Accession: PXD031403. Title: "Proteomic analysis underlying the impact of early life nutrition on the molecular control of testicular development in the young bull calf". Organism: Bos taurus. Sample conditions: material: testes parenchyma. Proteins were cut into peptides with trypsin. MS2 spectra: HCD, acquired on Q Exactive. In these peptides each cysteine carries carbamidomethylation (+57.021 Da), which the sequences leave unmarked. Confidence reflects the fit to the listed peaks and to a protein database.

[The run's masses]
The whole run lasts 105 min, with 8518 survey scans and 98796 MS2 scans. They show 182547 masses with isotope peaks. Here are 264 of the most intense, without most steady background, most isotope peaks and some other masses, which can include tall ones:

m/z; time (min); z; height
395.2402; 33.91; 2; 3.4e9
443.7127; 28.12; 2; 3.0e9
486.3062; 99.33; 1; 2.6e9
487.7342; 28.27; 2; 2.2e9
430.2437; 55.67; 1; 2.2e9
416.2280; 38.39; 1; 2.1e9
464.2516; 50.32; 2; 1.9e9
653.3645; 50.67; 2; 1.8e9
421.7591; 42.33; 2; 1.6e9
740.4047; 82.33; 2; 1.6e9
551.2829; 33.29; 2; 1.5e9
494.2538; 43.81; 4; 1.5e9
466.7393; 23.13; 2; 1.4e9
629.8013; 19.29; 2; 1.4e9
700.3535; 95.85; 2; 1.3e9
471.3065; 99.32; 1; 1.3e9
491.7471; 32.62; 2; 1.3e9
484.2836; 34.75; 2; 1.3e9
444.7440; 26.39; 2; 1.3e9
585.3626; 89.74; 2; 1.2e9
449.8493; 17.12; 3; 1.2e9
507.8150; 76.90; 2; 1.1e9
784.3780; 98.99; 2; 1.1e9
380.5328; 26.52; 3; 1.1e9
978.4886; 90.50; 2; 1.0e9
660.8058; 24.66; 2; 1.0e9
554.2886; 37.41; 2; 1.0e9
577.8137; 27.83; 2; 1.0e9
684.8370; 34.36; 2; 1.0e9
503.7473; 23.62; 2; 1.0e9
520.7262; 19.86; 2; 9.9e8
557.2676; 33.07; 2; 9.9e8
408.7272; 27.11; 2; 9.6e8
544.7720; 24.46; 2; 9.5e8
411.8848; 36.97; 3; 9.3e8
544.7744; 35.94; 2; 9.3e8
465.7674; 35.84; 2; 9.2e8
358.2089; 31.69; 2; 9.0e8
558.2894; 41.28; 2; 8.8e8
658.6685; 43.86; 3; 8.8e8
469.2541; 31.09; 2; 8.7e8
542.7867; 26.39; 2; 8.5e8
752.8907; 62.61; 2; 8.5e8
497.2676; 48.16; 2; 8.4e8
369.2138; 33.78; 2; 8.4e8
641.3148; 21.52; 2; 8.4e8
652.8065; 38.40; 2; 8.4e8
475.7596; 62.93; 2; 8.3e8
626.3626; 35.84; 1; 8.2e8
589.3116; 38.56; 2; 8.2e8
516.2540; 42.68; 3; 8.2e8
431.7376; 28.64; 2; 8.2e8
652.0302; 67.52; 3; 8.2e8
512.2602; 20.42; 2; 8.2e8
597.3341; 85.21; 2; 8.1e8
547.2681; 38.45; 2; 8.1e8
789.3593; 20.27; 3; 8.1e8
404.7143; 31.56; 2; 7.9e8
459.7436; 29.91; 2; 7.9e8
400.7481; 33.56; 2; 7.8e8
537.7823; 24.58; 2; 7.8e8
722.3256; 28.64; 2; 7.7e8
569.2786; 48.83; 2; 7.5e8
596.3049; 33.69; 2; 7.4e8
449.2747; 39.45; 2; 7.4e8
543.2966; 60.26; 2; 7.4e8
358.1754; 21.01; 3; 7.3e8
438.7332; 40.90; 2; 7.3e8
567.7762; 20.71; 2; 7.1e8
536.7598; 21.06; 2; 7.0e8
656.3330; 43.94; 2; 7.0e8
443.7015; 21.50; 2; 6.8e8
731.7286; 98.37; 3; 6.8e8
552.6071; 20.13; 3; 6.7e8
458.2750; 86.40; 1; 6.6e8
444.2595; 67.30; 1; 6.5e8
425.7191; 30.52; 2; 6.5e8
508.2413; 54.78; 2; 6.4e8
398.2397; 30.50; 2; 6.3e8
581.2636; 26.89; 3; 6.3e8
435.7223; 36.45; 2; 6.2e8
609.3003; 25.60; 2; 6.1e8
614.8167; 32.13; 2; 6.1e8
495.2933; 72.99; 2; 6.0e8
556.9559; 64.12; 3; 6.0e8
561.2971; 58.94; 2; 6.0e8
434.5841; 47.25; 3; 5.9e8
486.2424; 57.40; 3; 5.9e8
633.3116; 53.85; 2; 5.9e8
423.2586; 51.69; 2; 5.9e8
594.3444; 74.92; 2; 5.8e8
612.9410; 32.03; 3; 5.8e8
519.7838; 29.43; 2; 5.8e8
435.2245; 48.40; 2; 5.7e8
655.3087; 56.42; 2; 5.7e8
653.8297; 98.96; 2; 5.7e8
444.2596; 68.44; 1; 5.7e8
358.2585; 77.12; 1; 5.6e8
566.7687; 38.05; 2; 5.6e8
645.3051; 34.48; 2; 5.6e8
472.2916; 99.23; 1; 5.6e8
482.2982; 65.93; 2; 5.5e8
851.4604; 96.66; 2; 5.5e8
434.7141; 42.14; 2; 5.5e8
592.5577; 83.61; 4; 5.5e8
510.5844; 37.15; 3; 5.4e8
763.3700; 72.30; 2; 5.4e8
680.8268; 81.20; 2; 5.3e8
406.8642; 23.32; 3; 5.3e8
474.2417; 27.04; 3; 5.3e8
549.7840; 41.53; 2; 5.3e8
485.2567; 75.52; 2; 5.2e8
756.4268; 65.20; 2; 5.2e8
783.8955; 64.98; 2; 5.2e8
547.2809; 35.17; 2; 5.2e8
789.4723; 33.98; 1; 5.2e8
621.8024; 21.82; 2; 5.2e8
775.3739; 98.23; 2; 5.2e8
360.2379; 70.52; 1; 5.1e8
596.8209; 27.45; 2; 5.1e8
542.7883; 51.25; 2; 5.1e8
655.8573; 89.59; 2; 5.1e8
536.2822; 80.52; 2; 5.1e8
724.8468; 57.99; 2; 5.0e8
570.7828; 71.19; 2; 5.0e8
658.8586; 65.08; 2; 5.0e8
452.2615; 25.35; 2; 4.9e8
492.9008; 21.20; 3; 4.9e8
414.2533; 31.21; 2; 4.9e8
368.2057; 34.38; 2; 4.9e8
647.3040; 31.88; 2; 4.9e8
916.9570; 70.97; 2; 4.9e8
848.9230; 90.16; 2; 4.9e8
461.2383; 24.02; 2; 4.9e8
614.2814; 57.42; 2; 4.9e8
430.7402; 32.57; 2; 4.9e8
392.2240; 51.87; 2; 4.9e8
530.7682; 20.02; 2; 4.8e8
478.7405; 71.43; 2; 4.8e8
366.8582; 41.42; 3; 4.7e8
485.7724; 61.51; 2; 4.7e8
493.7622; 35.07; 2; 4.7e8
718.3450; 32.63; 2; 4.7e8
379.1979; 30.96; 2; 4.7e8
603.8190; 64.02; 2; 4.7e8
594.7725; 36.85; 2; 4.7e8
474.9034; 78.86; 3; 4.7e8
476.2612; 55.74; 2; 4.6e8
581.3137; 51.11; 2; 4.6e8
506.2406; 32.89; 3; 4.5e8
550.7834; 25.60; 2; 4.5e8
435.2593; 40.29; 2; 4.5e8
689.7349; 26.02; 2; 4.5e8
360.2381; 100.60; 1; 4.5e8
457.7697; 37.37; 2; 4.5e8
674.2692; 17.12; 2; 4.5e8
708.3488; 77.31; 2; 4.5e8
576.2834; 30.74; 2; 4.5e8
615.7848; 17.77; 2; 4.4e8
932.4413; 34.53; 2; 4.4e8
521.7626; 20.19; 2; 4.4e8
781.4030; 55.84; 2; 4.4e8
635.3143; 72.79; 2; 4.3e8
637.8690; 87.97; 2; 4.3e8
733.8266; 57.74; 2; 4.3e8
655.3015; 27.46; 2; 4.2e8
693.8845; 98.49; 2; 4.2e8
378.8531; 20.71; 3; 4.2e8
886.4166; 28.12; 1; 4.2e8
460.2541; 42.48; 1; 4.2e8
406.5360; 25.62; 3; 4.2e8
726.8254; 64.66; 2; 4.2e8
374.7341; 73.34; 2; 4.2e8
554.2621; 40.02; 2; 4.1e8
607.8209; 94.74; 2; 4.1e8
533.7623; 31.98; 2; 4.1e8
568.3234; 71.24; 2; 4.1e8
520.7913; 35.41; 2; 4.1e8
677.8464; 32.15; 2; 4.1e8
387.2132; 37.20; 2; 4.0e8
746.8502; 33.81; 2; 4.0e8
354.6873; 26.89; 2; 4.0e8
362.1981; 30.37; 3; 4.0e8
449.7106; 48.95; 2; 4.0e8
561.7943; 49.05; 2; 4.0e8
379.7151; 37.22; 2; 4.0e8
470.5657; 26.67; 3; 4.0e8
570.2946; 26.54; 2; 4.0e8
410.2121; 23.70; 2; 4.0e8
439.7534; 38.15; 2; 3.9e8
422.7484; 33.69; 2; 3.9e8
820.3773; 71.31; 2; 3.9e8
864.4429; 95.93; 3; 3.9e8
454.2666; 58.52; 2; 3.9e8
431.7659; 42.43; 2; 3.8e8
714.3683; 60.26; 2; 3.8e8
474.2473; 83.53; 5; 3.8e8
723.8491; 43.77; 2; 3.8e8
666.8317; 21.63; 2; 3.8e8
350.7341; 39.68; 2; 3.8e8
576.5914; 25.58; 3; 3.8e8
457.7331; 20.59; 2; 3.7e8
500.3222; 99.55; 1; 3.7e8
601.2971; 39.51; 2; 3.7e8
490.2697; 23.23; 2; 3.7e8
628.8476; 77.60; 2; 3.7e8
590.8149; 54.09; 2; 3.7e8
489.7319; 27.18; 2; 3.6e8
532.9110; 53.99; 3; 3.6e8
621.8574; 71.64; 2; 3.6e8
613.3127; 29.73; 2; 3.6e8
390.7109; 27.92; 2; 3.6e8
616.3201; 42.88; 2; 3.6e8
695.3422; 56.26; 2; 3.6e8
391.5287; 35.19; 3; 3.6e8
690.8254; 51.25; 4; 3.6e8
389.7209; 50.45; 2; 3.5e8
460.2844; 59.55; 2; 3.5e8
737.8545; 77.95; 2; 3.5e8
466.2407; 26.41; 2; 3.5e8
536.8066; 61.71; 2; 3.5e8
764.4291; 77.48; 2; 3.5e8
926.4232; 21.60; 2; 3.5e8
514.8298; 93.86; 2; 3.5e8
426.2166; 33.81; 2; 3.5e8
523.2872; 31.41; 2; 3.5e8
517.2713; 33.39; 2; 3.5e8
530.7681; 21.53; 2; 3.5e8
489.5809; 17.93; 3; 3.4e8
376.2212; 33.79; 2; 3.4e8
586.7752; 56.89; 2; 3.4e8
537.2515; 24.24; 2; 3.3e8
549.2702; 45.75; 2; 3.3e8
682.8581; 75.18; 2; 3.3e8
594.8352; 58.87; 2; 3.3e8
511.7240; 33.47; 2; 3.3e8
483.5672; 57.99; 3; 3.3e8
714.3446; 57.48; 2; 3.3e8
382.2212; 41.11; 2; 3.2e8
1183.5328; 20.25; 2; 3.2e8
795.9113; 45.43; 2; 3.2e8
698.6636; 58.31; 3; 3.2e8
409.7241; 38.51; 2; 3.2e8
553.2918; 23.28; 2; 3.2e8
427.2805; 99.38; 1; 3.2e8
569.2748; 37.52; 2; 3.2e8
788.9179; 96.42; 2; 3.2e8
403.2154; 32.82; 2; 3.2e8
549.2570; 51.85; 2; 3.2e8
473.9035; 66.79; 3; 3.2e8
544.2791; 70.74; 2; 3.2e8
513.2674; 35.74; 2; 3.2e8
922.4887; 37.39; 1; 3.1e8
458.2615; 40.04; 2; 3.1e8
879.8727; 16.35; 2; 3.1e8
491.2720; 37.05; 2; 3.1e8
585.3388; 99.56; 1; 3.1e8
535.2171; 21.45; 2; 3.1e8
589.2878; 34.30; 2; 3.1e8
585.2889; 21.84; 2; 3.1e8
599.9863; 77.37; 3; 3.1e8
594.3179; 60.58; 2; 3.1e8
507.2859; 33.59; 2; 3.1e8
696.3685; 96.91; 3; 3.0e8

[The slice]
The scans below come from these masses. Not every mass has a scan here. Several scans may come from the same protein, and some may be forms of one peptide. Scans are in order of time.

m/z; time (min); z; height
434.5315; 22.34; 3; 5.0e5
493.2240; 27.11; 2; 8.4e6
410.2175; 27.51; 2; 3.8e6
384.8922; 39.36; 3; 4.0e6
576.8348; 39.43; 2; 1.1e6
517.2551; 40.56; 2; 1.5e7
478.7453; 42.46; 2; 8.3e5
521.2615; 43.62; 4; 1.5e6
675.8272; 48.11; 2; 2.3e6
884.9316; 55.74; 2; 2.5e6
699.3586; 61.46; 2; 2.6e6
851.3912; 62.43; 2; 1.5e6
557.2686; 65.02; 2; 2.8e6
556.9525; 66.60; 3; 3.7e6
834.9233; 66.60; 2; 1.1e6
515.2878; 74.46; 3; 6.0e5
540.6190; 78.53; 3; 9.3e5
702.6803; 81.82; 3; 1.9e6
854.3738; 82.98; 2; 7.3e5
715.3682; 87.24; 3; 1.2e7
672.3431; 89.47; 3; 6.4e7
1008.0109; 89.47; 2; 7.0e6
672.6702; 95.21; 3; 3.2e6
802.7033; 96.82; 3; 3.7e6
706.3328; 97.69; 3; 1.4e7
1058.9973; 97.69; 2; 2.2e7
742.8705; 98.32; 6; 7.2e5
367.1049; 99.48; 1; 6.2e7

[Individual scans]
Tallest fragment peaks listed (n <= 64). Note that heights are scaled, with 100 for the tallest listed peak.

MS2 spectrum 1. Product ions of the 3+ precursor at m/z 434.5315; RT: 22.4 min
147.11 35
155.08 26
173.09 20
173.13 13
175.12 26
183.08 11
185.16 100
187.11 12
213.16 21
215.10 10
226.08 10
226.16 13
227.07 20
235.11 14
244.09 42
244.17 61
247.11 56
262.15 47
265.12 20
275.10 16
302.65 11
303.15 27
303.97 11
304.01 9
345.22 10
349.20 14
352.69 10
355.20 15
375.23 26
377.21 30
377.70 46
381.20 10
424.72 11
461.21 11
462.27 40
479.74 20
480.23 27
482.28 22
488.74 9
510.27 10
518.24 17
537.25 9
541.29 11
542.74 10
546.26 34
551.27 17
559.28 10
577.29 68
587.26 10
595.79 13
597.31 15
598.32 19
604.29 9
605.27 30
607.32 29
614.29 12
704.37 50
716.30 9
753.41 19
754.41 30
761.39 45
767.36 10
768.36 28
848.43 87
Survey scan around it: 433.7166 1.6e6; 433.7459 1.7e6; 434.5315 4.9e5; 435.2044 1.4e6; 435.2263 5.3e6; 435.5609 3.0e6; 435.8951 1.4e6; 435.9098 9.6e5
Assignment: EAQDMLNHSEK
Probability correct: 60%
From: Rho-associated protein kinase (ROCK1, F1MF50), if the peptide is right
Ion assignments: 147.11 [y1+]; 173.09 [a2+]; 614.29 [y5+]; 183.08 [b2-H2O+]; 542.74 [y9-NH3++]
Probable co-eluting peptide: LVDQSGPPHEPK/3 at m/z 435.23, with 213.16 [b2+]; 244.17 [y2+]; 510.27 [y4+]; 607.32 [y5+]; 704.37 [y6+]; 761.39 [y7+]

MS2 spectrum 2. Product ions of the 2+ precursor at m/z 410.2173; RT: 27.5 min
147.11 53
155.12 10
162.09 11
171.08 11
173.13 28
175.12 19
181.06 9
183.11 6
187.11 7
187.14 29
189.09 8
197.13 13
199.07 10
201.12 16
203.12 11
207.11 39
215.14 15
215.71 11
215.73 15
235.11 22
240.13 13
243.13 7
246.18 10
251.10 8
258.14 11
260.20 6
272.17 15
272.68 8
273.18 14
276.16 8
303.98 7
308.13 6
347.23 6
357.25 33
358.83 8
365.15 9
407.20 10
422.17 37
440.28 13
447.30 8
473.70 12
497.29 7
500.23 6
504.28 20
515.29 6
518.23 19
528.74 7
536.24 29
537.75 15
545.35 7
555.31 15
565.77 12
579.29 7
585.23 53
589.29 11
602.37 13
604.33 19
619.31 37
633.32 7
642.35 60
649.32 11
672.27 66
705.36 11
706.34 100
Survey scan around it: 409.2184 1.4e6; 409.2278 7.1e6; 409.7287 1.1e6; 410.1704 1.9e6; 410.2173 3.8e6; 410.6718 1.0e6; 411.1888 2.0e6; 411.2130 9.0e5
Assignment: LSDM[+15.9949]PLK
Probability correct: 99%
From: UDP-glucose ceramide glucosyltransferase-like 1 (UGGT1, A0AAA9TE87)
Ion assignments: 706.34 [y6+]; 642.35 [y6-CH4SO+]; 147.11 [y1+]; 619.31 [y5+]; 357.25 [y3+]; 173.13 [a2+]; 504.28 [y4+]; 201.12 [b2+]; 555.31 [y5-CH4SO+]; 440.28 [y4-CH4SO+]; 260.20 [y2+]; 183.11 [b2-H2O+]

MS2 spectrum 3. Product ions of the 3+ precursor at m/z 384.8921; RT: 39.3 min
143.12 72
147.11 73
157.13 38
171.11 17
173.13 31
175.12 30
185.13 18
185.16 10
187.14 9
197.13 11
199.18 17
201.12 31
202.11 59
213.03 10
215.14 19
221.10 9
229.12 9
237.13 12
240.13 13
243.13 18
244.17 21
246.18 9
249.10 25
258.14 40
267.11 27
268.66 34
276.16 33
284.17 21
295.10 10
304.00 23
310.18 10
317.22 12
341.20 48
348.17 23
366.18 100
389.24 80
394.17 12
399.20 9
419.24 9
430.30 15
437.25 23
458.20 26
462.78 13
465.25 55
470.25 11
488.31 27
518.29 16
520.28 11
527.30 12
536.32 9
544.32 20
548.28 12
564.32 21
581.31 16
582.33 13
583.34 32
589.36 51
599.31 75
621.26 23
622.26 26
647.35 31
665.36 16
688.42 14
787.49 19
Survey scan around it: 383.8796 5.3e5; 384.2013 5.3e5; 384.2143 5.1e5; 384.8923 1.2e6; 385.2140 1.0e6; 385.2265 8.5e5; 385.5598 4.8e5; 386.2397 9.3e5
Assignment: VEHVVTVLEK
Probability correct: 99%
From: UDP-glucose ceramide glucosyltransferase-like 1 (UGGT1, A0AAA9TE87)
Ion assignments: 366.18 [b3+]; 389.24 [y3+]; 147.11 [y1+]; 465.25 [b4+]; 589.36 [y5+]; 258.14 [y2-H2O+]; 276.16 [y2+]; 201.12 [a2+]; 647.35 [b6-H2O+]; 267.11 [int(EH)]; 488.31 [y4+]; 249.10 [int(EH-H2O)]; 348.17 [b3-H2O+]; 437.25 [a4+]; 564.32 [b5+]; 787.49 [y7+]; 215.14 [int(LE-CO)]; 243.13 [int(LE)]; 518.29 [y9-H2O++]; 665.36 [b6+]; 688.42 [y6+]; 462.78 [y8++]; 527.30 [y9++]; 536.32 [a5+]; 229.12 [b2+]
Probable co-eluting peptide: ERGDYVLAVK/3 at m/z 383.88, with 246.18 [y2+]; 317.22 [y3+]; 430.30 [y4+]; 458.20 [b4+]; 621.26 [b5+]

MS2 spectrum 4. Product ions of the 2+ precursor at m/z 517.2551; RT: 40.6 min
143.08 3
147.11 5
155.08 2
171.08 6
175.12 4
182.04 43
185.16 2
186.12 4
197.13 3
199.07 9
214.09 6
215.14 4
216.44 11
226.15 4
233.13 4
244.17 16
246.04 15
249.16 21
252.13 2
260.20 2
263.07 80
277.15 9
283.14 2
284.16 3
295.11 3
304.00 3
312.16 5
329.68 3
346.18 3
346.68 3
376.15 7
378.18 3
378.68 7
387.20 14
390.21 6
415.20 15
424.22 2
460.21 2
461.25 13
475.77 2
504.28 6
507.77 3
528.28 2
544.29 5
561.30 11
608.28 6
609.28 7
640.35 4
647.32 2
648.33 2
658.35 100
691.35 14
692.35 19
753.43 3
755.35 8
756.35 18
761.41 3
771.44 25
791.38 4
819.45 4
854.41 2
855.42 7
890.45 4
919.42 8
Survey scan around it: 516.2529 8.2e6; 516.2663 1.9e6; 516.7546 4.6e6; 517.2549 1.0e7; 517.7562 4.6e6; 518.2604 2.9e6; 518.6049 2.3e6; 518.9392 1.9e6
Assignment: DM[+15.9949]LPGPYPK
Probability correct: 99%
From: NADH dehydrogenase [ubiquinone] 1 beta subcomplex subunit 8, mitochondrial (NDUFB8, Q02372)
Ion assignments: 658.35 [y6+]; 263.07 [b2+]; 771.44 [y7+]; 244.17 [y2+]; 415.20 [int(PGPY)]; 561.30 [y5+]; 199.07 [b2-CH4SO+]; 376.15 [b3+]; 504.28 [y4+]; 390.21 [y3-NH3+]; 147.11 [y1+]; 312.16 [b3-CH4SO+]; 226.15 [y2-H2O+]; 329.68 [y6++]; 155.08 [int(PG)]; 252.13 [int(PGP)]
Probable co-eluting peptide: IYFM[+15.9949]AGASR/2 at m/z 516.25, with 175.12 [y1+]; 277.15 [b2+]; 424.22 [b3+]; 461.25 [y5+]; 608.28 [y6+]; 755.35 [y7+]

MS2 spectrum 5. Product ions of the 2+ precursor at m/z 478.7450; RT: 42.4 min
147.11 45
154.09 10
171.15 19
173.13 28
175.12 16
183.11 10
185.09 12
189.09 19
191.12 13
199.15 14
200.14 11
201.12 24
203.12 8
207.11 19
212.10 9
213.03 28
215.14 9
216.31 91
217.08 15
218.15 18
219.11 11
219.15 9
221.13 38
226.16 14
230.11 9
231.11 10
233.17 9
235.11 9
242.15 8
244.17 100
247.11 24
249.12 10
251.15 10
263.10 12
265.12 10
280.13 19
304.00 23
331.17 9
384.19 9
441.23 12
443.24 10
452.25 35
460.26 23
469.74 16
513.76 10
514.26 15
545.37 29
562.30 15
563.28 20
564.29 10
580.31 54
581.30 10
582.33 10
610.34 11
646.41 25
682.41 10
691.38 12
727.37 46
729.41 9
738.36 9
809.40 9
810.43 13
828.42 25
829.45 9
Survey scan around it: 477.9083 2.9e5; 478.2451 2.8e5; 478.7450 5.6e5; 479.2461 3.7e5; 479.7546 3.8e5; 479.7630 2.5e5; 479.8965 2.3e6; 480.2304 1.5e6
Assignment: GATFQSFAK
Probability correct: 99%
From: Deoxyribonuclease-2-alpha (DNASE2, P56541)
Ion assignments: 580.31 [y5+]; 727.37 [y6+]; 147.11 [y1+]; 452.25 [y4+]; 828.42 [y7+]; 201.12 [y2-NH3+]; 563.28 [y5-NH3+]; 218.15 [y2+]; 469.74 [prec-H2O++]; 562.30 [y5-H2O+]; 441.23 [y8-H2O++]; 200.14 [y2-H2O+]; 212.10 [b3-H2O+]; 230.11 [b3+]

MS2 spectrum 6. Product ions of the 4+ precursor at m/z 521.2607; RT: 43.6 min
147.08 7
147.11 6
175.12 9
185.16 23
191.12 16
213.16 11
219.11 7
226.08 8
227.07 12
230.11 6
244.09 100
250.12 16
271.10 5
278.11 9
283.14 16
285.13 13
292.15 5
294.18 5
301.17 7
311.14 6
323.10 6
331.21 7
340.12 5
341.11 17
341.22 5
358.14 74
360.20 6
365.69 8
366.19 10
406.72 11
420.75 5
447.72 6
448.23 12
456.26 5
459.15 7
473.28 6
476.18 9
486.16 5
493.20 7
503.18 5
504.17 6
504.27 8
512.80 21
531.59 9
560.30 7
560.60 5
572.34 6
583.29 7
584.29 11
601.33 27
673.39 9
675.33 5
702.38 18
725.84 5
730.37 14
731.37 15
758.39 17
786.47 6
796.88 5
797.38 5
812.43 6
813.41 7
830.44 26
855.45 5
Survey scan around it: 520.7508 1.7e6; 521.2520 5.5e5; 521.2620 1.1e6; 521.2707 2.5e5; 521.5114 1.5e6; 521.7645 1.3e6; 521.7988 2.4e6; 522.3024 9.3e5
Assignment: no peptide assigned

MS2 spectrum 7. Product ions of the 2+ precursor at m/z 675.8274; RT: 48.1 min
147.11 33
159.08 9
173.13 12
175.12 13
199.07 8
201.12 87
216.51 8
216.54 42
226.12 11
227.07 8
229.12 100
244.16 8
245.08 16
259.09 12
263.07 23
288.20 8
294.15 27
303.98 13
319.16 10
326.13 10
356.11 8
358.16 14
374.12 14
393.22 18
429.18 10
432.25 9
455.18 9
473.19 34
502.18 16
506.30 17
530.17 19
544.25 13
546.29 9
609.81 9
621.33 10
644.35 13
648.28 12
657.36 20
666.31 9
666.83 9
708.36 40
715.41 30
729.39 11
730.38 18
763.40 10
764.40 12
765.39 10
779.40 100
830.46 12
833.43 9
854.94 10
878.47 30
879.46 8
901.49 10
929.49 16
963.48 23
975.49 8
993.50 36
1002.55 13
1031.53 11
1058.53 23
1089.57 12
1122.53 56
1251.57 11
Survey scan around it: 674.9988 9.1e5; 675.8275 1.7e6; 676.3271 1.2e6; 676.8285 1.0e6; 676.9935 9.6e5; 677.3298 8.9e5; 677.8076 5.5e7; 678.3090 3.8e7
Assignment: VEEDVASDLVM[+15.9949]K
Probability correct: 99%
From: UDP-glucose ceramide glucosyltransferase-like 1 (UGGT1, A0AAA9TE87)
Ion assignments: 779.40 [y7+]; 229.12 [b2+]; 201.12 [a2+]; 1122.53 [y10+]; 708.36 [y6+]; 993.50 [y9+]; 473.19 [b4+]; 147.11 [y1+]; 878.47 [y8+]; 294.15 [y2+]; 1058.53 [y10-CH4SO+]; 393.22 [y3+]; 506.30 [y4+]; 245.08 [int(ED)]; 374.12 [int(EED)]; 358.16 [b3+]; 259.09 [int(EE)]; 1251.57 [y11+]; 621.33 [y5+]; 666.83 [prec-H2O++]; 455.18 [b4-H2O+]; 159.08 [int(AS)]; 356.11 [int(EED-H2O)]; 975.49 [y9-H2O+]; 227.07 [int(ED-H2O)]

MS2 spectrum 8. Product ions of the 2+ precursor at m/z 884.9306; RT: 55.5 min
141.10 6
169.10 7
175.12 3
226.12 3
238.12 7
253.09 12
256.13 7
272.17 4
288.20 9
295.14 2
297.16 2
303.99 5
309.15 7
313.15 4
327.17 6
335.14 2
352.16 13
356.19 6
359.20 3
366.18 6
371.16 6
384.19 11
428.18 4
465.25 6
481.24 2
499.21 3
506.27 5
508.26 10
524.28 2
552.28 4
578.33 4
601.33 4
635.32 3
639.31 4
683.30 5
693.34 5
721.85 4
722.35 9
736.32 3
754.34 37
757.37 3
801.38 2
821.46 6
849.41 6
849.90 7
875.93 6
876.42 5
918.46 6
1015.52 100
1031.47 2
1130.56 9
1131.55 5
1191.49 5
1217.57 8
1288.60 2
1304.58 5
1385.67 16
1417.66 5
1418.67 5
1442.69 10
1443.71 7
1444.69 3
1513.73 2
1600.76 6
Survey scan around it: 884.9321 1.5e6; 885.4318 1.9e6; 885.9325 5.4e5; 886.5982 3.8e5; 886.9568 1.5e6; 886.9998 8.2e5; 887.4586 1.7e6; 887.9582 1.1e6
Assignment: APSAGPASDPPVSEFSPR
Probability correct: 99%
From: Sulfhydryl oxidase (GFER, E1BF52)
Ion assignments: 1015.52 [y9+]; 754.34 [b9+]; 1385.67 [y13+]; 384.19 [b5+]; 1442.69 [y14+]; 508.26 [y9++]; 1130.56 [y10+]; 722.35 [y6+]; 1217.57 [y11+]; 256.13 [b3+]; 238.12 [b3-H2O+]; 849.90 [y17++ isotope]; 169.10 [b2+]; 309.15 [b4-H2O+]; 875.93 [prec-H2O++]; 327.17 [b4+]; 918.46 [y8+]; 371.16 [int(PASD)]; 356.19 [a5+]; 849.41 [y17++]; 366.18 [b5-H2O+]; 141.10 [a2+]; 1600.76 [y16+]; 693.34 [y13++]; 876.42 [prec-NH3++]; 506.27 [y4+]; 552.28 [b7+]; 721.85 [y14++]; 313.15 [int(PSAG)]; 639.31 [b8+]; 272.17 [y2+]; 635.32 [y5+]; 736.32 [b9-H2O+]; 359.20 [y3+]; 226.12 [int(AGP)]; 757.37 [y15++]; 175.12 [y1+]; 297.16 [int(AGPA)]; 1513.73 [y15+]; 1288.60 [y12+]; 524.28 [a7+]; 481.24 [b6+]
Probable co-eluting peptide: DHVLLCEGEDTPDLR/2 at m/z 884.91, with 253.09 [b2+]; 288.20 [y2+]; 352.16 [b3+]; 465.25 [b4+]; 578.33 [b5+]; 601.33 [y5+]; 1031.47 [y9+]; 1191.49 [y10+]; 1304.58 [y11+]; 1417.66 [y12+]

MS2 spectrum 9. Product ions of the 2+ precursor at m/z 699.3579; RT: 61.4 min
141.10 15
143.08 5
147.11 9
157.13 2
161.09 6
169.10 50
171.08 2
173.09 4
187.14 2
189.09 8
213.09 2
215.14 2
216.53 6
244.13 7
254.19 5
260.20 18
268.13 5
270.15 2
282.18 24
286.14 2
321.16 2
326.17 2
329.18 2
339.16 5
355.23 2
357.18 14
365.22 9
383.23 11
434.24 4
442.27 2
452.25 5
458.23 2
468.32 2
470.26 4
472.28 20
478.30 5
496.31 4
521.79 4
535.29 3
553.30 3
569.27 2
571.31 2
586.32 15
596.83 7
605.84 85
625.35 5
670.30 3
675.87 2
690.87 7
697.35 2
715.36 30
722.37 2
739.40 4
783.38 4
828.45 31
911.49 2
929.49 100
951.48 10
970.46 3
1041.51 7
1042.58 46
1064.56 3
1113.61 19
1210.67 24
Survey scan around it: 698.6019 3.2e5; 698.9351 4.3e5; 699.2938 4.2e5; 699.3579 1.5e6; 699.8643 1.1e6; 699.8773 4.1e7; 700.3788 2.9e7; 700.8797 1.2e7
Assignment: TAAIANSMNYLTK
Probability correct: 90%
From: UDP-glucose ceramide glucosyltransferase-like 1 (UGGT1, A0AAA9TE87)
Ion assignments: 147.11 [y1+]; 1041.51 [y9+]; 244.13 [b3+]; 173.09 [b2+]; 970.46 [y8+]
Probable co-eluting peptide: STPAITLENPDIK/2 at m/z 699.88, with 189.09 [b2+]; 260.20 [y2+]; 286.14 [b3+]; 357.18 [b4+]; 470.26 [b5+]; 472.28 [y4+]; 571.31 [b6+]; 586.32 [y5+]; 715.36 [y6+]; 828.45 [y7+]; 929.49 [y8+]; 1042.58 [y9+]; 1113.61 [y10+]; 1210.67 [y11+]

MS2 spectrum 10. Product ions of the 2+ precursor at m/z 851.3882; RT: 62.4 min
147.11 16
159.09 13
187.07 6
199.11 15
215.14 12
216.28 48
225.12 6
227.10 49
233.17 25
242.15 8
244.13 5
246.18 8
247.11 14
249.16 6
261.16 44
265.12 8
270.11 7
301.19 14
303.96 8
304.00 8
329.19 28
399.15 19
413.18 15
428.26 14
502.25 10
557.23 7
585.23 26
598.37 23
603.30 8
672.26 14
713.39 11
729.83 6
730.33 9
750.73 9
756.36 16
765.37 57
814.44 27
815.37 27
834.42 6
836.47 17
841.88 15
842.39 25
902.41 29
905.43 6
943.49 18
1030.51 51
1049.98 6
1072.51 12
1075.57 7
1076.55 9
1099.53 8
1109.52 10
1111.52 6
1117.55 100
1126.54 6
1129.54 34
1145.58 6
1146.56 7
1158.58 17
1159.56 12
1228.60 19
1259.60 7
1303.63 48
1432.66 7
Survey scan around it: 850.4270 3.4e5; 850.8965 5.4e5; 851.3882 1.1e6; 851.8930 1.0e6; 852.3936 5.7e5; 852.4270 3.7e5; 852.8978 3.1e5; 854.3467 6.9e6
Assignment: GDPEWSSETDGLVGPR
Probability correct: 99%
From: Transmembrane protein 179B (TMEM179B, A0AAA9TQV5)
Ion assignments: 1117.55 [y11+]; 765.37 [y14++]; 1030.51 [y10+]; 227.10 [int(PE)]; 1303.63 [y12+]; 329.19 [y3+]; 814.44 [y8+]; 585.23 [b5+]; 842.39 [prec-H2O++]; 598.37 [y6+]; 399.15 [b4+]; 943.49 [y9+]; 756.36 [y14-H2O++]; 199.11 [int(PE-CO)]; 413.18 [int(PEW)]; 672.26 [b6+]; 428.26 [y4+]; 159.09 [imm(W)]; 713.39 [y7+]; 1099.53 [y11-H2O+]; 557.23 [a5+]; 1432.66 [y13+]; 270.11 [b3+]

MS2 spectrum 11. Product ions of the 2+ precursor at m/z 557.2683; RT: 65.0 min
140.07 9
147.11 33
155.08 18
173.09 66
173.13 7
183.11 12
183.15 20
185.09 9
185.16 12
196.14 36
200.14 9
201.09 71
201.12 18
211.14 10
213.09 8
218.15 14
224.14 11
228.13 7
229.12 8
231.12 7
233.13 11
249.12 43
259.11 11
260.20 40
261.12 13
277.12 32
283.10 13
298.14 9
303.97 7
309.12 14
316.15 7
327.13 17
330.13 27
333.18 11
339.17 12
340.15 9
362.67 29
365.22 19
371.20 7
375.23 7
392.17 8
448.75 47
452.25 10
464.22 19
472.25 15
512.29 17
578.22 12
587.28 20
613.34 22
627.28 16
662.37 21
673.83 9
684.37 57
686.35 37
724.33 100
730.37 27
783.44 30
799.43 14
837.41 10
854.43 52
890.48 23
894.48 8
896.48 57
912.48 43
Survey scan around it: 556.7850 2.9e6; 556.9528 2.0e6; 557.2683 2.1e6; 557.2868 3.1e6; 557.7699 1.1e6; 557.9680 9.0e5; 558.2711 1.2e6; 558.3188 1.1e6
Assignment: EFIPYMADK
Probability correct: 90%
Lower-ranked matches: EFIPYMDAK, probability 5%
From: UDP-glucose ceramide glucosyltransferase-like 1 (UGGT1, A0AAA9TE87)
Ion assignments for the leading candidate: 724.33 [y6+]; 249.12 [a2+]; 147.11 [y1+]; 277.12 [b2+]; 362.67 [y6++]; 464.22 [y4+]; 627.28 [y5+]; 578.22 [int(PYMAD)]; 259.11 [b2-H2O+]; 333.18 [y3+]; 837.41 [y7+]; 392.17 [int(PYM)]; 316.15 [y3-NH3+]
Probable co-eluting peptide: AEEVATFFAK/2 at m/z 556.79, with 201.09 [b2+]; 218.15 [y2+]; 330.13 [b3+]; 365.22 [y3+]; 512.29 [y4+]; 613.34 [y5+]; 684.37 [y6+]; 783.44 [y7+]; 912.48 [y8+]

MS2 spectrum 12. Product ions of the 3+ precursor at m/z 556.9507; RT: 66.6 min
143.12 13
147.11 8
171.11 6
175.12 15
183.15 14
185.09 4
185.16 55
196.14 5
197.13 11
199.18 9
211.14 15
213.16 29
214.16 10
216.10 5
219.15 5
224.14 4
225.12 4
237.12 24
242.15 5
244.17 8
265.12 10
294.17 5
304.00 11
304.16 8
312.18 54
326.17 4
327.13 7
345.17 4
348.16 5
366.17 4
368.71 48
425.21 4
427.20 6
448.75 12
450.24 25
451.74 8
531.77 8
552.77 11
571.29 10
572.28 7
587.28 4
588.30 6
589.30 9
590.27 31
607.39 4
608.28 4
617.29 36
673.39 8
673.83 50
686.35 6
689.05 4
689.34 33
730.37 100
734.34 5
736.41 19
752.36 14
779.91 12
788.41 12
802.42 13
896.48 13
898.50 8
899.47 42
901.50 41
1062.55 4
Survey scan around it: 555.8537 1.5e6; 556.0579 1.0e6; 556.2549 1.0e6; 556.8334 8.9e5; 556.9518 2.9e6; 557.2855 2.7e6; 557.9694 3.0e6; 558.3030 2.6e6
Assignment: QLTYTYPLVYDHR
Probability correct: 99%
From: Deoxyribonuclease-2-alpha (DNASE2, P56541)
Ion assignments: 312.18 [y2+]; 899.47 [y7+]; 689.34 [y5+]; 590.27 [y4+]; 450.24 [y7++]; 175.12 [y1+]; 752.36 [b6-H2O+]; 802.42 [y6+]; 214.16 [a2+]; 589.30 [b5-H2O+]; 531.77 [y8++]; 427.20 [y3+]; 588.30 [int(PLVYD)]; 242.15 [b2+]; 348.16 [int(TYT-H2O)]; 366.17 [int(TYT)]; 326.17 [b3-NH3+]; 224.14 [b2-H2O+]; 225.12 [b2-NH3+]; 1062.55 [y8+]; 345.17 [y5++]

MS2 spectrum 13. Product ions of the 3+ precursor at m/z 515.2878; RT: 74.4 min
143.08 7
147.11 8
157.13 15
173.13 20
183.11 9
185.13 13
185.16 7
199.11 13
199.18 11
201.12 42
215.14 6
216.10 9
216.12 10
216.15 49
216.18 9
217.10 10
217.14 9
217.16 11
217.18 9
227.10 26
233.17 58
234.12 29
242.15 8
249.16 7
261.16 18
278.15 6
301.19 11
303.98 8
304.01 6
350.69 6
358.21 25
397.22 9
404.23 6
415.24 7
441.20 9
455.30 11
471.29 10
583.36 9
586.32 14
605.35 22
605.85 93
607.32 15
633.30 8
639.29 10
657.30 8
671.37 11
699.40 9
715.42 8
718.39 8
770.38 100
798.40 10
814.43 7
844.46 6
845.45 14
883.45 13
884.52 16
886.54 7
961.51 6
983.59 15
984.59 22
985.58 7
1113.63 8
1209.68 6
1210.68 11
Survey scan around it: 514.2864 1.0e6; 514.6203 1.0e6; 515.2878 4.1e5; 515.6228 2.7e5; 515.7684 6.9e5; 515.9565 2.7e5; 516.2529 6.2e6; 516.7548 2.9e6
Assignment: KLGGVQFDIDLPNK
Probability correct: 90%
From: Copper transport protein ATOX1 (ATOX1, Q3T0E0)
Ion assignments: 358.21 [y3+]; 261.16 [y2+]; 586.32 [y5+]; 845.45 [b8+]; 455.30 [b5+]; 471.29 [y4+]; 583.36 [b6+]; 699.40 [y6+]; 147.11 [y1+]; 814.43 [y7+]; 961.51 [y8+]

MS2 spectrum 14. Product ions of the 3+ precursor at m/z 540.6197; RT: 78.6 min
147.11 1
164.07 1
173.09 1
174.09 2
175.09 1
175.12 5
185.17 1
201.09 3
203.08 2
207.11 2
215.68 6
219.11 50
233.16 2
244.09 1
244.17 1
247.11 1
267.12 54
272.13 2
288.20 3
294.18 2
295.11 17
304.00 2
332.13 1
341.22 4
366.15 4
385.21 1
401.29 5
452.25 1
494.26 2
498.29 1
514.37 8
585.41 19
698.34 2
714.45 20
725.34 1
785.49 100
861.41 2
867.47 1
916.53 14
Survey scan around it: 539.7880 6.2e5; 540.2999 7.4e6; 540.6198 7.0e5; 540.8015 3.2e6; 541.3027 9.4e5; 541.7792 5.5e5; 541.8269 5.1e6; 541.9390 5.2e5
Assignment: SQLAFVLYNDQPPK
Probability correct: 75%
From: Deoxyribonuclease-2-alpha (DNASE2, P56541), if the peptide is right
Ion assignments: 341.22 [y3+]; 861.41 [y7+]; 698.34 [y6+]; 147.11 [y1+]; 244.17 [y2+]; 452.25 [y4-NH3+]

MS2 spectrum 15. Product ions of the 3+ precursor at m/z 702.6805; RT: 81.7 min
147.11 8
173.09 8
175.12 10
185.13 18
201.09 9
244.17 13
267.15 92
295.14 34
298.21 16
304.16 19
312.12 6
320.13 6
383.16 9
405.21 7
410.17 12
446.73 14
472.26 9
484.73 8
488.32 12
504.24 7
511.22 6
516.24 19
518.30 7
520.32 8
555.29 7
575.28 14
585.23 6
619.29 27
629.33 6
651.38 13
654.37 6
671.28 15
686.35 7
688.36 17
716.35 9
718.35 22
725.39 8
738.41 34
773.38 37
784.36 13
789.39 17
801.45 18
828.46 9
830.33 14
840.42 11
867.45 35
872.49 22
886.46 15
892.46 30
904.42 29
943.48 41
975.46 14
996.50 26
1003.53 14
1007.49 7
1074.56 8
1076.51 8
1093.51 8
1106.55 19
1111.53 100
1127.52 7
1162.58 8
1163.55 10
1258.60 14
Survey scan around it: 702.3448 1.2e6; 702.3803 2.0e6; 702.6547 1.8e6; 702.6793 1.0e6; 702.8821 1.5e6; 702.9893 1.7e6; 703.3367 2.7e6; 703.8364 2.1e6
Assignment: HSVESMITTLDPGM[+15.9949]APYIK
Probability correct: 90%
From: Protein PRRC1 (PRRC1, E1BLF0)
Ion assignments: 943.48 [y9-CH4SO+]; 892.46 [y8+]; 671.28 [b6+]; 446.73 [y8++]; 784.36 [b7+]; 828.46 [y8-CH4SO+]; 147.11 [y1+]; 520.32 [y4+]; 484.73 [b9-H2O++]; 1007.49 [y9+]; 504.24 [y9++]
Probable co-eluting peptide: FFDEESYSLLR/2 at m/z 703.34, with 175.12 [y1+]; 295.14 [b2+]; 410.17 [b3+]; 488.32 [y4+]; 651.38 [y5+]; 738.41 [y6+]; 867.45 [y7+]; 996.50 [y8+]; 1111.53 [y9+]; 1258.60 [y10+]

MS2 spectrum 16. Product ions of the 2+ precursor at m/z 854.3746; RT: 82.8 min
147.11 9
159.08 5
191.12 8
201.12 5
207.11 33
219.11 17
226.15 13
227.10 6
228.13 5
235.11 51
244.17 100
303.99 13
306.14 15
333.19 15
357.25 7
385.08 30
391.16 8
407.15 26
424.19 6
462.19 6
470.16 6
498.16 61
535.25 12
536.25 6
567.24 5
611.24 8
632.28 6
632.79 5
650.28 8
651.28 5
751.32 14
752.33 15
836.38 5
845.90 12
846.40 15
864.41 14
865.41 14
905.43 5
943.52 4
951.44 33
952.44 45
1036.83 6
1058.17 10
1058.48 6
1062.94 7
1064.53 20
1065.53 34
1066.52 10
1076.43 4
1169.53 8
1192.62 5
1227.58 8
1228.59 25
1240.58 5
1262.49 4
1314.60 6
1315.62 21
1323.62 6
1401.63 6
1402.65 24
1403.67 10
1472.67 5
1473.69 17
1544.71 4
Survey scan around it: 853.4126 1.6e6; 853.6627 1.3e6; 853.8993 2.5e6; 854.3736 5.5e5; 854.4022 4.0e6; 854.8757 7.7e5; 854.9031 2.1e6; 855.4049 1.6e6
Assignment: FALNGEEFM[+15.9949]M[+15.9949]FDPK
Probability correct: 90%
From: IgG receptor FcRn large subunit p51 (FCGRT, F6R592)
Ion assignments: 244.17 [y2+]; 219.11 [b2+]; 226.15 [y2-H2O+]; 147.11 [y1+]; 191.12 [a2+]; 1262.49 [y10+]; 1076.43 [y8+]
Probable co-eluting peptide: YAASSYLSLTDSDWK/2 at m/z 853.90, with 235.11 [b2+]; 306.14 [b3+]; 333.19 [y2+]; 535.25 [y4+]; 751.32 [y6+]; 864.41 [y7+]; 951.44 [y8+]; 1064.53 [y9+]

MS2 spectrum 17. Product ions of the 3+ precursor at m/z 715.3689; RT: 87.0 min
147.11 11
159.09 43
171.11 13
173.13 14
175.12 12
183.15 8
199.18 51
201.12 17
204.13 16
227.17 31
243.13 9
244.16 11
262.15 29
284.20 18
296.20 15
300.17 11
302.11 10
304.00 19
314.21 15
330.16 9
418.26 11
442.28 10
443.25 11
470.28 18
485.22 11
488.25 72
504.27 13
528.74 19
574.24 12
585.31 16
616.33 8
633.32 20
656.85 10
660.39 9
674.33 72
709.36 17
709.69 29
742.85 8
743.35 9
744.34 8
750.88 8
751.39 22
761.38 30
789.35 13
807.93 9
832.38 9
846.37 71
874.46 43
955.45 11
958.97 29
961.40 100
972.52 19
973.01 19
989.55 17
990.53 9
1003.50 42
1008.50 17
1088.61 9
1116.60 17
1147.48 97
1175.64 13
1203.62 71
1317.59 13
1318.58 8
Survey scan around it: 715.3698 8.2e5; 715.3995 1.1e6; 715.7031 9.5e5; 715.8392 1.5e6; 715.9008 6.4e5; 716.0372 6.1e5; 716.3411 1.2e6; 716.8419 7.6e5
Assignment: KVCIN[+0.9840]SEHSVDTLLETLGK
Probability correct: 90%
From: Copper transport protein ATOX1 (ATOX1, Q3T0E0)
Ion assignments: 958.97 [y17++]; 709.69 [prec-NH3+++]; 528.74 [b9++]; 972.52 [y9-NH3+]; 989.55 [y9+]; 1008.50 [y18++]; 201.12 [y4-NH3++]; 709.36 [prec-H2O+++]; 204.13 [y2+]; 1175.64 [y11+]; 147.11 [y1+]; 418.26 [y4+]; 485.22 [b8++]; 656.85 [y12++]; 832.38 [b7+]; 743.35 [b13++ isotope]; 660.39 [y6+]; 1088.61 [y10+]; 742.85 [b13++]

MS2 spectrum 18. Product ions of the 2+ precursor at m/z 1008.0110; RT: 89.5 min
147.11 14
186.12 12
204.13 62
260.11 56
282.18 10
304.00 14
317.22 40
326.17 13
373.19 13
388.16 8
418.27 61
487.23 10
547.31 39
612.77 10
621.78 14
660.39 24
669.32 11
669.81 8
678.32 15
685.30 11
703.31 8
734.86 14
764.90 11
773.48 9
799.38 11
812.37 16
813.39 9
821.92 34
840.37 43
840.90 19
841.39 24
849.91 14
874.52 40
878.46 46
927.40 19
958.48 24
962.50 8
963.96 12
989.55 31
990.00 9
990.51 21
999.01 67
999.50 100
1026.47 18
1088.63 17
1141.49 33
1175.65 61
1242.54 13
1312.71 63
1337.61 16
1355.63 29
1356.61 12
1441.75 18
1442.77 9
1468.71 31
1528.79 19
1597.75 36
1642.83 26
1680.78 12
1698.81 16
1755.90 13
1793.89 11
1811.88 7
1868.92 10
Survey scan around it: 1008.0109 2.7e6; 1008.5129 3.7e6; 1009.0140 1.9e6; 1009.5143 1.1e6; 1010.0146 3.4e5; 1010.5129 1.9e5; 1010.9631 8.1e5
Relative to scan 17, the neutral mass is about 129.08 Da lighter. Recurring here: scan 17's y1+, y2+, y4+, y6+, y9+, y10+ and y11+. Moved by the same mass, divided by the ion's charge: that scan's b7+ to 703.31 (b6+ here), b13++ to 678.32 (b12++ here).
Assignment: VCINSEHSVDTLLETLGK
Probability correct: 99%
From: Copper transport protein ATOX1 (ATOX1, Q3T0E0)
Ion assignments: 999.50 [prec-NH3++]; 999.01 [prec-H2O++]; 1312.71 [y12+]; 204.13 [y2+]; 1175.65 [y11+]; 418.27 [y4+]; 260.11 [b2+]; 878.46 [y16++]; 840.37 [b7+]; 317.22 [y3+]; 874.52 [y8+]; 547.31 [y5+]; 1597.75 [b14+]; 821.92 [y15++]; 1141.49 [b10+]; 989.55 [y9+]; 1468.71 [b13+]; 1355.63 [b12+]; 1642.83 [y15+]; 841.39 [b15-NH3++]; 660.39 [y6+]; 958.48 [y17++]; 1528.79 [y14+]; 840.90 [b15-H2O++]; 927.40 [b8+]; 1026.47 [b9+]; 1441.75 [y13+]; 1088.63 [y10+]; 1337.61 [b12-H2O+]; 812.37 [a7+]; 1698.81 [b15+]; 678.32 [b12++]; 734.86 [b13++]; 849.91 [b15++]; 621.78 [b11++]; 147.11 [y1+]; 1755.90 [y16+]; 373.19 [b3+]; 1242.54 [b11+]; 186.12 [y2-H2O+]; 1680.78 [b15-H2O+]; 685.30 [b6-H2O+]; 1793.89 [b16-H2O+]; 764.90 [y14++]; 669.32 [b12-H2O++]; 799.38 [b14++]; 487.23 [b4+]; 612.77 [b11-H2O++]; 1868.92 [b17+]; 773.48 [y7+]; 703.31 [b6+]; 388.16 [int(CIN)]; 669.81 [b12-NH3++]; 1811.88 [b16+]

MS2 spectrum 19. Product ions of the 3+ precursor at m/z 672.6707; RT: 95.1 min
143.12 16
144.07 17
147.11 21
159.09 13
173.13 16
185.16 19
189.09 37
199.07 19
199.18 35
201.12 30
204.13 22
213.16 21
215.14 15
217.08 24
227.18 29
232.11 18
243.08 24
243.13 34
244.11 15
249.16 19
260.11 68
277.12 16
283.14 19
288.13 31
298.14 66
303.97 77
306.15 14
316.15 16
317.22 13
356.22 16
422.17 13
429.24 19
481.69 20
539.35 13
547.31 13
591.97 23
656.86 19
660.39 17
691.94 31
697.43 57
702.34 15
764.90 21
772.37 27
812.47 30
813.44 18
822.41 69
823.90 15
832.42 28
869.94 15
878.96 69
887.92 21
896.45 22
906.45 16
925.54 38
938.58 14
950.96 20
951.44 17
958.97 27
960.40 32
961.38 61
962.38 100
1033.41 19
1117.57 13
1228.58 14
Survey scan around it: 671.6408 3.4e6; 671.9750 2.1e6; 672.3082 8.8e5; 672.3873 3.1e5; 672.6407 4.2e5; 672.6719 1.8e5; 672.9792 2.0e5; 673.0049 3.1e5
Compared with scan 18, this peptide measures about 0.98 Da heavier. Shared peaks include scan 18's b2+, y1+, y2+, y3+, y5+, y6+ and y14++. Moved by the same mass, divided by the ion's charge: scan 18's y15++ to 822.41, y16++ to 878.96, y17++ to 958.97.
Assignment: VCIN[+0.9840]SEHSVDTLLETLGK
Probability correct: 98%
From: Copper transport protein ATOX1 (ATOX1, Q3T0E0)
Ion assignments: 878.96 [y16++]; 822.41 [y15++]; 260.11 [b2+]; 298.14 [int(IN[+0.9840]S-H2O)]; 201.12 [y4-NH3++]; 958.97 [y17++]; 204.13 [y2+]; 764.90 [y14++]; 147.11 [y1+]; 656.86 [y12++]; 429.24 [int(VDTL)]; 232.11 [a2+]; 660.39 [y6+]; 356.22 [int(LLE)]; 316.15 [int(IN[+0.9840]S)]; 869.94 [y16-H2O++]; 547.31 [y5+]; 317.22 [y3+]

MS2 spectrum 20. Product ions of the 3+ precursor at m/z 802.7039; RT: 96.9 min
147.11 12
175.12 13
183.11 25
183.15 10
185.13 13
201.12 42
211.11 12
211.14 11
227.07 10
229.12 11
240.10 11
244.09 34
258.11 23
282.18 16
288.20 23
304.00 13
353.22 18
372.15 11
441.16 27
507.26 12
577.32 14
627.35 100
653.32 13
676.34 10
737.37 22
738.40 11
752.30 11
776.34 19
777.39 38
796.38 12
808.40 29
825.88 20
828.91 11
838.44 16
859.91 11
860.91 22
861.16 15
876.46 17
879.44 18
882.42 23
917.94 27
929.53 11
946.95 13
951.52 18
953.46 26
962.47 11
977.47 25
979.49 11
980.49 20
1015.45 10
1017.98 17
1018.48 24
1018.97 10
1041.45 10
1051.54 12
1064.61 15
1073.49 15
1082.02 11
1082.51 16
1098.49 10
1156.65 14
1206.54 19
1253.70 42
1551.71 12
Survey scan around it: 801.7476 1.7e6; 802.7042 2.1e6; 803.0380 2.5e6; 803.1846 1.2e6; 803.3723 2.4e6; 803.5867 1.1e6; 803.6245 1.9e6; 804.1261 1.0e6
Assignment: no reliable match

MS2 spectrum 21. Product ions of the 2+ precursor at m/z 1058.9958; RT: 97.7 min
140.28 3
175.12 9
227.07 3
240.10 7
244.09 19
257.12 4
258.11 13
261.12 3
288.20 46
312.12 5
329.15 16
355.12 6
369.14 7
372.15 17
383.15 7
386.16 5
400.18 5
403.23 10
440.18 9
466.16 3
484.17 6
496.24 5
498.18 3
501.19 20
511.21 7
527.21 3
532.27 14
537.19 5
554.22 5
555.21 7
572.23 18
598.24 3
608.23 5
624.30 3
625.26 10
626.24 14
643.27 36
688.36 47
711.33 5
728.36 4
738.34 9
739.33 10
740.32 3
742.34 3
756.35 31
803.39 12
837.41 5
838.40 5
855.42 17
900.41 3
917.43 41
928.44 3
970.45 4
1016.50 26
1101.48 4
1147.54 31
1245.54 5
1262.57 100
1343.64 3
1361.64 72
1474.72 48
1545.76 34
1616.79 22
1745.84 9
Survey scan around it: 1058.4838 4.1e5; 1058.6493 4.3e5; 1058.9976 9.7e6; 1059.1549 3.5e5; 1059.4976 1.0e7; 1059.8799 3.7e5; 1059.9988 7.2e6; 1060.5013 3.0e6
Assignment: DQQEAALVDMVNDGVEDLR
Probability correct: 99%
From: Glutathione S-transferase P (GSTP1, P28801)
Ion assignments: 1262.57 [y11+]; 1361.64 [y12+]; 1474.72 [y13+]; 688.36 [y6+]; 288.20 [y2+]; 917.43 [y8+]; 643.27 [b6+]; 1545.76 [y14+]; 1147.54 [y10+]; 756.35 [b7+]; 1016.50 [y9+]; 1616.79 [y15+]; 501.19 [b4+]; 244.09 [b2+]; 572.23 [b5+]; 855.42 [b8+]; 372.15 [b3+]; 329.15 [int(QEA)]; 626.24 [b6-NH3+]; 532.27 [y4+]; 258.11 [int(QE)]; 803.39 [y7+]; 625.26 [b6-H2O+]; 403.23 [y3+]; 739.33 [b7-NH3+]; 175.12 [y1+]; 1745.84 [y16+]; 738.34 [b7-H2O+]; 555.21 [b5-NH3+]; 240.10 [int(QE-H2O)]; 355.12 [b3-NH3+]; 484.17 [b4-NH3+]; 1245.54 [y11-NH3+]; 838.40 [b8-NH3+]; 554.22 [b5-H2O+]; 386.16 [int(QQE)]; 837.41 [b8-H2O+]; 400.18 [int(QEAA)]; 1101.48 [b10+]; 257.12 [int(QQ)]; 970.45 [b9+]; 728.36 [a7+]; 900.41 [y8-NH3+]; 928.44 [y17-H2O++]; 227.07 [b2-NH3+]

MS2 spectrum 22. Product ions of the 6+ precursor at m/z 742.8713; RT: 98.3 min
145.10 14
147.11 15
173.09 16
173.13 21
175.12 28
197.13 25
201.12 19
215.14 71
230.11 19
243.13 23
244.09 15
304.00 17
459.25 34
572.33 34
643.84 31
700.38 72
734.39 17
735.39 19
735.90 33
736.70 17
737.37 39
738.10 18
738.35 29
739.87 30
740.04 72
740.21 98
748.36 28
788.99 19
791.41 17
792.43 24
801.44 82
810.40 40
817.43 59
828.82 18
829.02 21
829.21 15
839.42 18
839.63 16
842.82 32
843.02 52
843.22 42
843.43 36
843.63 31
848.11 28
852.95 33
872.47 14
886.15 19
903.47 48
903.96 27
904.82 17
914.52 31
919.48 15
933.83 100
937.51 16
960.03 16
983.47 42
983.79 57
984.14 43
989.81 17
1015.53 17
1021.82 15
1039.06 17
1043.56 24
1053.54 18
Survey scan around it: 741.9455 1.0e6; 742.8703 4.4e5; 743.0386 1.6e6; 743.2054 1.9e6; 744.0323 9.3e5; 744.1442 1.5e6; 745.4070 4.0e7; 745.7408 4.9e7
Assignment: ELASLHDQHLNRPTLDDSSEQEHAIEITTQEITQLFHR
Probability correct: 60%
From: Syntaxin-16 (STX16, A0AAA9TZC1), if the peptide is right
Ion assignments: 740.21 [prec-NH3^6 isotope]; 801.44 [y6+]; 700.38 [y5+]; 740.04 [prec-NH3^6]; 215.14 [a2+]; 459.25 [y3+]; 572.33 [y4+]; 914.52 [y7+]; 739.87 [prec-H2O^6]; 175.12 [y1+]; 748.36 [b7-H2O+]; 1043.56 [y8+]; 243.13 [b2+]; 735.39 [y12-NH3++]

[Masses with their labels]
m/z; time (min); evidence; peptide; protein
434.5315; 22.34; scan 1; EAQDMLNHSEK (uncertain); ROCK1, if the peptide is right
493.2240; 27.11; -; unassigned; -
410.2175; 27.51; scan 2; LSDM[+15.9949]PLK; UGGT1
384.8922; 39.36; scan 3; VEHVVTVLEK; UGGT1
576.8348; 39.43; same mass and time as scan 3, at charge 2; VEHVVTVLEK; UGGT1
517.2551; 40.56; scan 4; DM[+15.9949]LPGPYPK; NDUFB8
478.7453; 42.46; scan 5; GATFQSFAK; DNASE2
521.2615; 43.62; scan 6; unassigned; -
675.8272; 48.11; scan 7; VEEDVASDLVM[+15.9949]K; UGGT1
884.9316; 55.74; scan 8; APSAGPASDPPVSEFSPR; GFER
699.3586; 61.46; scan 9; TAAIANSMNYLTK; UGGT1
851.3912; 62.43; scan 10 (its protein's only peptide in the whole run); GDPEWSSETDGLVGPR; TMEM179B (rests on one peptide)
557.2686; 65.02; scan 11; EFIPYMADK; UGGT1
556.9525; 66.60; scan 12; QLTYTYPLVYDHR; DNASE2
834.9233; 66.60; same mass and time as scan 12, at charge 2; QLTYTYPLVYDHR; DNASE2
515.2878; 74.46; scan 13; KLGGVQFDIDLPNK; ATOX1
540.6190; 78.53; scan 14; SQLAFVLYNDQPPK (uncertain); DNASE2, if the peptide is right
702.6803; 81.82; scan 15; HSVESMITTLDPGM[+15.9949]APYIK; PRRC1
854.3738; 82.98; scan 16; FALNGEEFM[+15.9949]M[+15.9949]FDPK; FCGRT
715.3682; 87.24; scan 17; KVCIN[+0.9840]SEHSVDTLLETLGK; ATOX1
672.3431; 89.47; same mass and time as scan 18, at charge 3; VCINSEHSVDTLLETLGK; ATOX1
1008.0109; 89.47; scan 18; VCINSEHSVDTLLETLGK; ATOX1
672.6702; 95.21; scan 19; VCIN[+0.9840]SEHSVDTLLETLGK; ATOX1
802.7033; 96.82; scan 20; unassigned; -
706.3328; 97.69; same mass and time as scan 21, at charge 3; DQQEAALVDMVNDGVEDLR; GSTP1
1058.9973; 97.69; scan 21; DQQEAALVDMVNDGVEDLR; GSTP1
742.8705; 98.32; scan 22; ELASLHDQHLNRPTLDDSSEQEHAIEITTQEITQLFHR (uncertain); STX16, if the peptide is right
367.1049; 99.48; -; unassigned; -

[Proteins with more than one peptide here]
- Scans 2, 3, 7, 9 and 11: 5 peptides of UDP-glucose ceramide glucosyltransferase-like 1 (UGGT1, A0AAA9TE87). These scans cover residues 586-595, 732-744, 938-949, 1038-1044 and 1312-1320 of its 1567 residues.
- Scans 5 and 12: 2 peptides of Deoxyribonuclease-2-alpha (DNASE2, P56541). These scans cover residues 176-188 and 225-233 of its 365 residues. Scan 14 may belong here too.
- Scans 13, 17, 18 and 19: 3 peptides of Copper transport protein ATOX1 (ATOX1, Q3T0E0). These scans cover residues 25-57 of its 68 residues.